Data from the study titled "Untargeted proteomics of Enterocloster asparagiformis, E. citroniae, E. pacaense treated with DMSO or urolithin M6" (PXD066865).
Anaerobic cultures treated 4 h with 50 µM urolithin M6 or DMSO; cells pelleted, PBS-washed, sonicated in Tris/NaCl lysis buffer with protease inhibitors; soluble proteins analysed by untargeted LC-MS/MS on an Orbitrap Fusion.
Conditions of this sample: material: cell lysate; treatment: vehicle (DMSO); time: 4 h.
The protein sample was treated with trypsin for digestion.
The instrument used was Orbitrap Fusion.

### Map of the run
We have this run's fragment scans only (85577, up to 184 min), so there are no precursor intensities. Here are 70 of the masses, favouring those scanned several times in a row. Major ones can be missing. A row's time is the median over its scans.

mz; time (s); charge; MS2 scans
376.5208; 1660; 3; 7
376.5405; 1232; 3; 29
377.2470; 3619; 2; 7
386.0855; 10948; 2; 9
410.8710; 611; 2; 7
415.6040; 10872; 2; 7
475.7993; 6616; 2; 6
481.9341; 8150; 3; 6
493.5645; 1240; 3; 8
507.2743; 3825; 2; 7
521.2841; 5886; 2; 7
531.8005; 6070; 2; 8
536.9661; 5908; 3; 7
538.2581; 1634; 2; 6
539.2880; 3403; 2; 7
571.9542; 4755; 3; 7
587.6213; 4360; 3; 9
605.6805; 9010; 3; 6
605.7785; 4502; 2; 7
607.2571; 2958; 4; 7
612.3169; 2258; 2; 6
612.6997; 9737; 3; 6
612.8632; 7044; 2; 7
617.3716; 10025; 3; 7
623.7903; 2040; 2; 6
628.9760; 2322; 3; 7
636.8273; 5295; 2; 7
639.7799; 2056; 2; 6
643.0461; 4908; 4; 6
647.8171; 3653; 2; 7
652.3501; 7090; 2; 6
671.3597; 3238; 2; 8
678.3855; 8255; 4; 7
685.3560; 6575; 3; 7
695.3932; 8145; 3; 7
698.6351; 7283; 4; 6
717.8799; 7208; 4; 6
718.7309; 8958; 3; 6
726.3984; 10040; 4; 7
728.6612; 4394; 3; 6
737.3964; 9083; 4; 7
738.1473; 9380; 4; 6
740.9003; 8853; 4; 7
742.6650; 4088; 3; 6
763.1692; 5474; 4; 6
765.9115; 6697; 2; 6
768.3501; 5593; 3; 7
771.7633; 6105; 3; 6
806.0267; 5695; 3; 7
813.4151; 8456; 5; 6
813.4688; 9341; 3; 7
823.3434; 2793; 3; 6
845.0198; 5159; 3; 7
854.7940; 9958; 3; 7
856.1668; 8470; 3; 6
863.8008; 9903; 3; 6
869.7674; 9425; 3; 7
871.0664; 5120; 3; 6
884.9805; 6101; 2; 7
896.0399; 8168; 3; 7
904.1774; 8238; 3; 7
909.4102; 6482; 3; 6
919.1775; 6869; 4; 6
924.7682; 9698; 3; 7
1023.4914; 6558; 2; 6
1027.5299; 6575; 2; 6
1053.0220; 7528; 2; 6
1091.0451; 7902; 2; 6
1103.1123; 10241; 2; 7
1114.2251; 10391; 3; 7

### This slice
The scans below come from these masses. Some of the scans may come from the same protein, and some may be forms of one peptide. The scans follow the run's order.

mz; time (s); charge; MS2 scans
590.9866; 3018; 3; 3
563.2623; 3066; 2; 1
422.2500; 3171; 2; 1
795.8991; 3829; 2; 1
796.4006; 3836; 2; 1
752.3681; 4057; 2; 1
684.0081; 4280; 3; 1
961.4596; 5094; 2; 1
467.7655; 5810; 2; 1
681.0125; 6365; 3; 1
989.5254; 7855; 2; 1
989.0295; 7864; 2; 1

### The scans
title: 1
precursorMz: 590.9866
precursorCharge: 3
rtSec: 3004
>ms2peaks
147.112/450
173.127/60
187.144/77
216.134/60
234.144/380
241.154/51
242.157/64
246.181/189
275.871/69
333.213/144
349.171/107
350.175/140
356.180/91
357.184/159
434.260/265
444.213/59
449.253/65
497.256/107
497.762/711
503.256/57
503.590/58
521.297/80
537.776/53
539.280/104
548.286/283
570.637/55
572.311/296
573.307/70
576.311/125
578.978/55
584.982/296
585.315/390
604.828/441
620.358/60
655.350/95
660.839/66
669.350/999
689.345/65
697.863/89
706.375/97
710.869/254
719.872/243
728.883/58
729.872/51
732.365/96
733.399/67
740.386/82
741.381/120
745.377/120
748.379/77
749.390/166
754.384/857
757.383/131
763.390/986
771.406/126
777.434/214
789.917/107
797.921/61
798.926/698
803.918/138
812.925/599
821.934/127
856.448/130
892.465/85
Explained peaks: 669.35 (b11++), 763.39 (b13++), 754.38 (b13-H2O++), 497.76 (b8++), 798.93 (y14-H2O++), 812.93 (b14++), 147.11 (y1), 604.83 (b10++), 585.32 (precursor-NH3+++), 584.98 (precursor-H2O+++), 548.29 (b9++), 434.26 (y4), 710.87 (b12-H2O++), 719.87 (b12++), 777.43 (y7), 246.18 (y2), 333.21 (y3), 803.92 (b14-H2O++), 539.28 (b9-H2O++), 892.47 (y8), 521.30 (b4-NH3), 660.84 (b11-NH3++), 620.36 (b5-NH3), 729.87 (y13++)
Hits:
1) RRPQVNQDTLETSVK 99%
Protein: dihydrouracil dehydrogenase (NAD(+)) (ygfK, A0A3E2VBH7, Enterocloster citroniae)

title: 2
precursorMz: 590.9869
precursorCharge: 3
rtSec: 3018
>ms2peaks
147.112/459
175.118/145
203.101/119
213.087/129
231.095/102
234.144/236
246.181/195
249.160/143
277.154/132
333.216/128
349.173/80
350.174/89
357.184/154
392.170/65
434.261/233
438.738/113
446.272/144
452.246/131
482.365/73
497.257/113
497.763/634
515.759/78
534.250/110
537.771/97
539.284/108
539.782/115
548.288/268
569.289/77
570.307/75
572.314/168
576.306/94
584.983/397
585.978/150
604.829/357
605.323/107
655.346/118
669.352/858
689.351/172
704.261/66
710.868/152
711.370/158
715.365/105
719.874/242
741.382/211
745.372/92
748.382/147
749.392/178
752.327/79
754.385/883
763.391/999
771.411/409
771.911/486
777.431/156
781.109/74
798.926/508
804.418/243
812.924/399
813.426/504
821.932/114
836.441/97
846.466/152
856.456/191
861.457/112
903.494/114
Same precursor as scan 1 and at about the same time. Shared peaks include scan 1's b12++, b13++, b14++, y1, y2, y3, y4 and y7.
Explained peaks: 763.39 (b13++), 754.39 (b13-H2O++), 669.35 (b11++), 497.76 (b8++), 798.93 (y14-H2O++), 813.43 (b14++ isotope), 147.11 (y1), 812.92 (b14++), 584.98 (precursor-H2O+++), 604.83 (b10++), 548.29 (b9++), 804.42 (b14-NH3++), 719.87 (b12++), 434.26 (y4), 246.18 (y2), 711.37 (b12-H2O++ isotope), 777.43 (y7), 710.87 (b12-H2O++), 333.22 (y3), 539.78 (b9-H2O++ isotope), 539.28 (b9-H2O++)
Hits:
1) RRPQVNQDTLETSVK 99%
Protein: dihydrouracil dehydrogenase (NAD(+)) (ygfK, A0A3E2VBH7, Enterocloster citroniae)

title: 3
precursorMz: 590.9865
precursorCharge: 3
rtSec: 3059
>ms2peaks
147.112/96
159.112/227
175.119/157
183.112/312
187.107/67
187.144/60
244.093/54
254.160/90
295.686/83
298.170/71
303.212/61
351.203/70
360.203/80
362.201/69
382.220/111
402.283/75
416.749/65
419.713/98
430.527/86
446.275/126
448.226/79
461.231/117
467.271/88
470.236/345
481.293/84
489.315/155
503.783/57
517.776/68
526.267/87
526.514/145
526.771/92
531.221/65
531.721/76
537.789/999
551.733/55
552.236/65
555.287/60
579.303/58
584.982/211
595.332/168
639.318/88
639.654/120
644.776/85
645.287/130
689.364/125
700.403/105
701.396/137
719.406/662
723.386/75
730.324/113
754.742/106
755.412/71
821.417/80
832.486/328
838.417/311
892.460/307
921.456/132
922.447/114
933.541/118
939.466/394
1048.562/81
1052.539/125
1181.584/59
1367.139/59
Explained peaks: 719.41 (y7), 939.47 (b8), 470.24 (b8++), 832.49 (y8), 838.42 (b7), 159.11 (internal SV-CO), 584.98 (precursor-H2O+++), 595.33 (b5), 701.40 (y7-H2O), 921.46 (b8-H2O), 1052.54 (b9), 933.54 (y9), 461.23 (b8-H2O++), 922.45 (b8-NH3), 382.22 (b3), 419.71 (b7++), 526.77 (b9++), 254.16 (b2), 467.27 (y9++), 481.29 (b4), 1048.56 (y10), 360.20 (y7++), 723.39 (b6), 298.17 (b5++), 362.20 (b6++), 517.78 (b9-H2O++), 187.11 (internal SV), 416.75 (y8++), 1181.58 (b10), 244.09 (internal QD)
Hits:
1) RPQVNQDTLETSVKGV 90%
Protein: dihydrouracil dehydrogenase (NAD(+)) (ygfK, A0A3E2VBH7, Enterocloster citroniae)

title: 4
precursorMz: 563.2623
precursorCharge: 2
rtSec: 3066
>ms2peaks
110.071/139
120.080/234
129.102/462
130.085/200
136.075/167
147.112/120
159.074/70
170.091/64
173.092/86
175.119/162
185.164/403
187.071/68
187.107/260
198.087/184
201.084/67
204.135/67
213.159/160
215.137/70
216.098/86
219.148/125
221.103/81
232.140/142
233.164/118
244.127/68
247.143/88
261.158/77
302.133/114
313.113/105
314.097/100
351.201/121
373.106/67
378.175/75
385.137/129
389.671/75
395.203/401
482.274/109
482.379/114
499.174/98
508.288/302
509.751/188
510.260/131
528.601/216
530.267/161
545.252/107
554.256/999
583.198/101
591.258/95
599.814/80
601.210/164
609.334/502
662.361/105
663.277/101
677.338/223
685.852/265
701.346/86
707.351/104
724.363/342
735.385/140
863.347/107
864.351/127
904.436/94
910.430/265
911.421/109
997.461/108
Explained peaks: 554.26 (precursor-H2O++), 609.33 (y5), 395.20 (y3), 724.36 (y6), 508.29 (y4), 910.43 (y8), 198.09 (b2-H2O), 136.08 (immonium Y), 601.21 (b6-NH3), 175.12 (y1), 232.14 (y2), 385.14 (b4-NH3), 997.46 (y9), 313.11 (b3-H2O), 314.10 (b3-NH3), 499.17 (b5-H2O), 216.10 (b2), 378.18 (y3-NH3), 215.14 (internal TI), 159.07 (internal DA-CO), 187.07 (internal DA)
Hits:
1) QSDADTIYGR 99%
Protein: dihydrouracil dehydrogenase (NAD(+)) (ygfK, A0A3E2VBH7, Enterocloster citroniae)

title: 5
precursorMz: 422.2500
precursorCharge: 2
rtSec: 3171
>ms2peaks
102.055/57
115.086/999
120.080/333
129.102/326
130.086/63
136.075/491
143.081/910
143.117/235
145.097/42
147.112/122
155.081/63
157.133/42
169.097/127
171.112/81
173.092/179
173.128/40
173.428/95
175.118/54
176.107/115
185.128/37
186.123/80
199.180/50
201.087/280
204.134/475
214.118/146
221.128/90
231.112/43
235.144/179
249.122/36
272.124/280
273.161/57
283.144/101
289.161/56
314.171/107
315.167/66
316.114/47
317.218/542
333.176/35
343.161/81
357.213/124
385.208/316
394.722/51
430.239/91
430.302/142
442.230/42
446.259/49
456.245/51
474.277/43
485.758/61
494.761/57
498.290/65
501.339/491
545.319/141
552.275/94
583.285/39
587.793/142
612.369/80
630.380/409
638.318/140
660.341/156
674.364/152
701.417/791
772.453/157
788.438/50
Explained peaks: 115.09 (a2), 143.08 (b2), 701.42 (y7), 317.22 (y3), 501.34 (y5), 204.13 (y2), 630.38 (y6), 129.10 (y1-H2O), 385.21 (internal AEAI), 201.09 (internal AE), 272.12 (internal AAE), 143.12 (internal IG-CO), 173.09 (internal AE-CO), 772.45 (y8), 214.12 (b3), 430.30 (y4), 147.11 (y1), 314.17 (internal EAI), 171.11 (internal IG), 343.16 (b4), 186.12 (a3), 612.37 (y6-H2O), 315.17 (a4), 130.09 (y1-NH3), 102.06 (immonium E), 157.13 (internal AI-CO), 185.13 (internal AI)
Hits:
1) AAAEAIIGK 99%
Protein: dihydrouracil dehydrogenase (NAD(+)) (ygfK, A0A3E2VBH7, Enterocloster citroniae)
Apparently also in the isolation window: VYFTADEAKDAGKGGR, charge 4, m/z 421.96; its peaks: 175.12 (y1), 289.16 (y3), 474.28 (y5), 660.34 (y7), 788.44 (y8)

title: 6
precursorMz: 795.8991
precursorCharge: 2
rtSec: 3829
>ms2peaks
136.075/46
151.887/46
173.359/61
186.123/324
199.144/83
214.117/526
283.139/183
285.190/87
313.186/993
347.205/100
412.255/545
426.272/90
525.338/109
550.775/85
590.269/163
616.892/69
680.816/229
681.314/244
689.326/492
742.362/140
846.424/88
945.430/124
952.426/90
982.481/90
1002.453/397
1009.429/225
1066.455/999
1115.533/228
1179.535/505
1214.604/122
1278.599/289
Explained peaks: 1066.46 (y11), 313.19 (b3), 412.26 (b4), 214.12 (b2), 1179.54 (y12), 1002.45 (y11-CH4SO), 186.12 (a2), 1278.60 (y13), 1009.43 (y10), 590.27 (y12++), 945.43 (y10-CH4SO), 1214.60 (y13-CH4SO), 525.34 (b5), 347.21 (y3), 952.43 (y9), 285.19 (a3), 199.14 (internal VV)
Hits:
1) NVVVIGGGNTAM[Oxidation]DTAR 90%
Protein: dihydrouracil dehydrogenase (NAD(+)) (ygfK, A0A3E2VBH7, Enterocloster citroniae)

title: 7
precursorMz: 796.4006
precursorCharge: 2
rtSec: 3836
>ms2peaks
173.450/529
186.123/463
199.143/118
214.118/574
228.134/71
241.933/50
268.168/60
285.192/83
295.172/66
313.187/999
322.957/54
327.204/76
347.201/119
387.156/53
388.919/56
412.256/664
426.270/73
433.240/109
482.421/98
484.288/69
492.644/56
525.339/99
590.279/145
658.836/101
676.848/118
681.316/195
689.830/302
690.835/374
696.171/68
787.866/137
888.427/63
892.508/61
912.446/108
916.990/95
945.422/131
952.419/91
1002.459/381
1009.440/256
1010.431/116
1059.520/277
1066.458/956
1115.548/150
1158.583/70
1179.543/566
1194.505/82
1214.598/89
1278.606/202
Explained peaks: 313.19 (b3), 1066.46 (y11), 412.26 (b4), 214.12 (b2), 1179.54 (y12), 186.12 (a2), 1002.46 (y11-CH4SO), 1009.44 (y10), 1278.61 (y13), 1115.55 (y12-CH4SO), 590.28 (y12++), 347.20 (y3), 199.14 (internal VV), 525.34 (b5), 952.42 (y9), 285.19 (a3), 327.20 (internal VIGG), 228.13 (internal IGG), 295.17 (b3-H2O)
Hits:
1) NVVVIGGGNTAM[Oxidation]DTAR isolated at M+1 90%
Protein: dihydrouracil dehydrogenase (NAD(+)) (ygfK, A0A3E2VBH7, Enterocloster citroniae)

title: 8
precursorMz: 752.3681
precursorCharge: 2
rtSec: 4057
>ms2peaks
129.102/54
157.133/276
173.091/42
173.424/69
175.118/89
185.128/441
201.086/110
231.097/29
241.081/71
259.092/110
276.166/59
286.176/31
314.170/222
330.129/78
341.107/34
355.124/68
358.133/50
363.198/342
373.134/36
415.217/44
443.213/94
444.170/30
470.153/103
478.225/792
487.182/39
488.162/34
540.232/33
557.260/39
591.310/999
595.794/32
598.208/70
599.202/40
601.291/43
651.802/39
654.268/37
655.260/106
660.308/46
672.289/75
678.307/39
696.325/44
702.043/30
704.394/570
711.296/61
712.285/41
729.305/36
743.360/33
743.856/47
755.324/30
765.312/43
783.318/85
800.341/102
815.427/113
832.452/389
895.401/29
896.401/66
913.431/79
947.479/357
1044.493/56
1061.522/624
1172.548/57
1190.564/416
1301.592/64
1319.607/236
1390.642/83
Explained peaks: 591.31 (y5), 478.23 (y4), 1061.52 (y9), 704.39 (y6), 185.13 (b2), 1190.56 (y10), 832.45 (y7), 947.48 (y8), 363.20 (y3), 157.13 (a2), 1319.61 (y11), 314.17 (b3), 815.43 (y7-NH3), 259.09 (internal EE), 201.09 (internal AE), 655.26 (b6-NH3), 800.34 (b7), 443.21 (b4), 175.12 (y1), 783.32 (b7-NH3), 1390.64 (y12), 913.43 (b8), 330.13 (internal AEE), 672.29 (b6), 241.08 (internal EE-H2O), 355.12 (internal EEN-H2O), 896.40 (b8-NH3), 1301.59 (y11-H2O), 276.17 (y2), 1172.55 (y10-H2O), 1044.49 (y9-NH3), 358.13 (internal NDQ), 743.86 (precursor-NH3++), 660.31 (y11++), 415.22 (a4), 173.09 (internal AE-CO), 557.26 (b5), 487.18 (internal ENDQ), 654.27 (b6-H2O), 373.13 (internal EEN), 488.16 (internal EEND), 743.36 (precursor-H2O++), 540.23 (b5-NH3), 286.18 (a3), 444.17 (internal AEEN), 231.10 (internal EE-CO)
Hits:
1) LAEENDQIIDSTR 99%
Protein: dihydrouracil dehydrogenase (NAD(+)) (ygfK, A0A3E2VBH7, Enterocloster citroniae)

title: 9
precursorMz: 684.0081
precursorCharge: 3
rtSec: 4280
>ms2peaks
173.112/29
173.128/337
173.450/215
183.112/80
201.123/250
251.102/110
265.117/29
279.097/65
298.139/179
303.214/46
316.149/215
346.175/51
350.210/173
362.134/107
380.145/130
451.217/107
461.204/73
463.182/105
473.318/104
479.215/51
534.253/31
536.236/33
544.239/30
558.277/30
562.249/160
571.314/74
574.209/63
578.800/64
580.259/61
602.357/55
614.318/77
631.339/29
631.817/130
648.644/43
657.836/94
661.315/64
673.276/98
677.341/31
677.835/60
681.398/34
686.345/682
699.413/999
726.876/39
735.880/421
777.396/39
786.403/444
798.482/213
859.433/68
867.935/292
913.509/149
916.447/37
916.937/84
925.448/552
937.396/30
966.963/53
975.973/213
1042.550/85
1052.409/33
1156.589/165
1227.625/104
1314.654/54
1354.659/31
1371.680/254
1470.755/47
Explained peaks: 699.41 (y6), 686.35 (y13++), 925.45 (y17++), 786.40 (y15++), 735.88 (y14++), 173.13 (a2), 867.94 (y16++), 1371.68 (y13), 201.12 (b2), 316.15 (b3), 798.48 (y7), 975.97 (y18++), 298.14 (b3-H2O), 350.21 (y6++), 1156.59 (y10), 562.25 (b5-H2O), 913.51 (y8), 380.15 (internal TDY), 251.10 (internal DY-CO), 451.22 (a4), 362.13 (internal TDY-H2O), 1227.63 (y11), 473.32 (y4), 657.84 (y12++), 1042.55 (y9), 916.94 (y17-NH3++), 183.11 (b2-H2O), 614.32 (y11++), 461.20 (b4-H2O), 279.10 (internal DY), 578.80 (y10++), 661.32 (b6-H2O), 580.26 (b5), 677.84 (y13-NH3++), 602.36 (y5), 1314.65 (y12), 966.96 (y18-H2O++), 479.22 (b4), 1470.76 (y14), 303.21 (y2), 726.88 (y14-H2O++), 777.40 (y15-H2O++), 916.45 (y17-H2O++), 681.40 (y6-H2O), 1354.66 (y13-NH3), 677.34 (y13-H2O++), 265.12 (internal YT)
Hits:
1) VTDYTVGSANEDVPEGIRK 99%
Protein: dihydrouracil dehydrogenase (NAD(+)) (ygfK, A0A3E2VBH7, Enterocloster citroniae)

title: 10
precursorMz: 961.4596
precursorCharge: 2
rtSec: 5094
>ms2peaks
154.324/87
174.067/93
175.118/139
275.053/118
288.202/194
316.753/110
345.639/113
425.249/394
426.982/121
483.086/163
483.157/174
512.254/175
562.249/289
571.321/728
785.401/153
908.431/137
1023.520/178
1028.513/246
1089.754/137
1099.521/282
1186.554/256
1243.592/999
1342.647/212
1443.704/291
Compared with scan 9, this peptide measures about 128.10 Da lighter. Shifted by that mass: that scan's y2 to 175.12 (y1 here), y6 to 571.32 (y5 here), y8 to 785.40 (y7 here), y10 to 1028.51 (y9 here), y11 to 1099.52 (y10 here).
Explained peaks: 1243.59 (y12), 571.32 (y5), 1443.70 (y14), 562.25 (b5-H2O), 1099.52 (y10), 1186.55 (y11), 1028.51 (y9), 1342.65 (y13), 288.20 (y2), 785.40 (y7), 175.12 (y1)
Hits:
1) VTDYTVGSANEDVPEGIR 99%
Protein: dihydrouracil dehydrogenase (NAD(+)) (ygfK, A0A3E2VBH7, Enterocloster citroniae)

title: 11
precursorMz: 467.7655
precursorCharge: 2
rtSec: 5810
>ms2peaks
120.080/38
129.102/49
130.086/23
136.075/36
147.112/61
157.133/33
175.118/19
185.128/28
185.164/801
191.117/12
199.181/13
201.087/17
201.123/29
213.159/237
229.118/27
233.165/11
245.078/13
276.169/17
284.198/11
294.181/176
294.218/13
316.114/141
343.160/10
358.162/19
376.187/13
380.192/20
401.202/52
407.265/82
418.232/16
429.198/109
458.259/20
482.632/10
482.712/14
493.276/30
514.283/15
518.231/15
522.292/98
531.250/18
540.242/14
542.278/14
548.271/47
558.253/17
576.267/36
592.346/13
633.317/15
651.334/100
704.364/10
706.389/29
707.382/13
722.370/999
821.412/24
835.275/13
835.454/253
Explained peaks: 722.37 (y6), 185.16 (a2), 835.45 (y7), 213.16 (b2), 294.18 (y2), 316.11 (internal AED), 429.20 (internal LAED), 651.33 (y5), 522.29 (y4), 407.27 (y3), 147.11 (y1), 129.10 (y1-H2O), 120.08 (immonium F), 157.13 (internal LA-CO), 201.12 (internal DL-CO), 185.13 (internal LA), 229.12 (internal DL), 130.09 (y1-NH3), 358.16 (internal EDL), 201.09 (internal AE), 276.17 (y2-H2O), 418.23 (y7++), 633.32 (y5-H2O), 376.19 (internal DLF), 245.08 (internal ED), 284.20 (b3), 704.36 (y6-H2O)
Hits:
1) VLAEDLFK 99%
Protein: dihydrouracil dehydrogenase (NAD(+)) (ygfK, A0A3E2VBH7, Enterocloster citroniae)

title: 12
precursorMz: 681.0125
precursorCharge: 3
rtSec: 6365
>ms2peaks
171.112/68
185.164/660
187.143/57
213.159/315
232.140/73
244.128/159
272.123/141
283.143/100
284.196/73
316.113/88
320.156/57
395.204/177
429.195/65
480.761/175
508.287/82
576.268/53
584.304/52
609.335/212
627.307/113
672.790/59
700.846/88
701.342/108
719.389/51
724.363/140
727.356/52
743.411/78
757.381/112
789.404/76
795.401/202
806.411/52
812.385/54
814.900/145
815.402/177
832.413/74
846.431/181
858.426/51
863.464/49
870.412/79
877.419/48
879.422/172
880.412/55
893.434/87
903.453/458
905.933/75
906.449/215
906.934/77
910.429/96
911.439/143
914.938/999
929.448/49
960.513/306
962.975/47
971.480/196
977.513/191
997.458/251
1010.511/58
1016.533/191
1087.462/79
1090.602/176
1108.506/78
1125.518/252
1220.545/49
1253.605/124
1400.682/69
Relative to scan 4, the neutral mass is about 915.51 Da heavier. Shared peaks include scan 4's y2, y3, y4, y5, y6, y8 and y9.
Explained peaks: 914.94 (y16++), 185.16 (a2), 213.16 (b2), 1125.52 (y10), 997.46 (y9), 609.34 (y5), 795.40 (y7), 971.48 (y17++), 395.20 (y3), 815.40 (b15-NH3++), 879.42 (y15++), 814.90 (y14++), 724.36 (y6), 1253.61 (y11), 627.31 (y11++), 757.38 (y13++), 701.34 (y12++ isotope), 910.43 (y8), 316.11 (internal AED), 700.85 (y12++), 508.29 (y4), 870.41 (y15-H2O++), 905.93 (y16-H2O++), 284.20 (b3), 232.14 (y2), 1400.68 (y12), 429.20 (internal LAED), 962.98 (y17-NH3++)
Hits:
1) VLAEDLFKQSDADTIYGR 99%
Protein: dihydrouracil dehydrogenase (NAD(+)) (ygfK, A0A3E2VBH7, Enterocloster citroniae)

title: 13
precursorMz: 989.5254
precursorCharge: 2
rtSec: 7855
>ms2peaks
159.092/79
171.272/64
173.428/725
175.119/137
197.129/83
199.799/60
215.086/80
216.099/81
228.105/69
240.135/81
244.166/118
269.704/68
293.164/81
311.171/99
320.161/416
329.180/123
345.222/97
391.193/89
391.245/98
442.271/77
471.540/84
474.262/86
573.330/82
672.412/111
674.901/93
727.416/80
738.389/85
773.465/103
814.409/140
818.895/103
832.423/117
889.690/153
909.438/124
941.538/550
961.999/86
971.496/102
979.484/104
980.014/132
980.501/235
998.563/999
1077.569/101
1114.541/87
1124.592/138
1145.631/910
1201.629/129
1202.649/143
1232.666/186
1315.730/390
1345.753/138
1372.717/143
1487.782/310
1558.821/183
Explained peaks: 998.56 (y10), 1145.63 (y11), 941.54 (y9), 320.16 (b3), 1315.73 (y13), 1487.78 (y15), 980.50 (precursor-NH3++), 1558.82 (y16), 814.41 (b9-H2O), 175.12 (y1), 980.01 (precursor-H2O++), 832.42 (b9), 672.41 (y6), 979.48 (b10), 773.47 (y7), 345.22 (y3), 474.26 (y4), 573.33 (y5)
Hits:
1) GVYVAGDGLFGPATVVEGIR isolated at M+1 99%
Protein: dihydrouracil dehydrogenase (NAD(+)) (ygfK, A0A3E2VBH7, Enterocloster citroniae)

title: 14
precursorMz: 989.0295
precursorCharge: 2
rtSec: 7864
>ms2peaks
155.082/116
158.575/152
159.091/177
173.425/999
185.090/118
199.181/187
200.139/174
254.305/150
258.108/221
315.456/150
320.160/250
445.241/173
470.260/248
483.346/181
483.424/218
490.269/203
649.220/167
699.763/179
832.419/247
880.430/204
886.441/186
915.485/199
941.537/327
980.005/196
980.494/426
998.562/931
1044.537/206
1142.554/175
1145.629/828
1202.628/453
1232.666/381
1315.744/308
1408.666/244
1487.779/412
Explained peaks: 998.56 (y10), 1145.63 (y11), 1487.78 (y15), 941.54 (y9), 1315.74 (y13), 320.16 (b3), 832.42 (b9), 490.27 (b5), 980.01 (precursor-H2O++), 155.08 (internal GP)
Hits:
1) GVYVAGDGLFGPATVVEGIR 90%
Protein: dihydrouracil dehydrogenase (NAD(+)) (ygfK, A0A3E2VBH7, Enterocloster citroniae)

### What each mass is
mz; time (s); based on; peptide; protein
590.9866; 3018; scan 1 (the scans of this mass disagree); RRPQVNQDTLETSVK; ygfK
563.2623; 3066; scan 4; QSDADTIYGR; ygfK
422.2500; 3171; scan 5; AAAEAIIGK; ygfK
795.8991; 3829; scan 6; NVVVIGGGNTAM[Oxidation]DTAR; ygfK
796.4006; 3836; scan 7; NVVVIGGGNTAM[Oxidation]DTAR isolated at M+1; ygfK
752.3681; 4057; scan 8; LAEENDQIIDSTR; ygfK
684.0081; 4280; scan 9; VTDYTVGSANEDVPEGIRK; ygfK
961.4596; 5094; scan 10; VTDYTVGSANEDVPEGIR; ygfK
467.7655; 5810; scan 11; VLAEDLFK; ygfK
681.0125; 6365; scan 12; VLAEDLFKQSDADTIYGR; ygfK
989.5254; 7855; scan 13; GVYVAGDGLFGPATVVEGIR isolated at M+1; ygfK
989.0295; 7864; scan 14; GVYVAGDGLFGPATVVEGIR; ygfK

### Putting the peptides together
- Scans 1, 2, 3, 4, 5, 6, 7, 8, 9, 10, 11, 12, 13 and 14: 11 peptides of dihydrouracil dehydrogenase (NAD(+)) (ygfK, A0A3E2VBH7, Enterocloster citroniae). These scans cover residues 663-678, 787-821, 825-851, 855-867 and 963-981 of its 994 residues.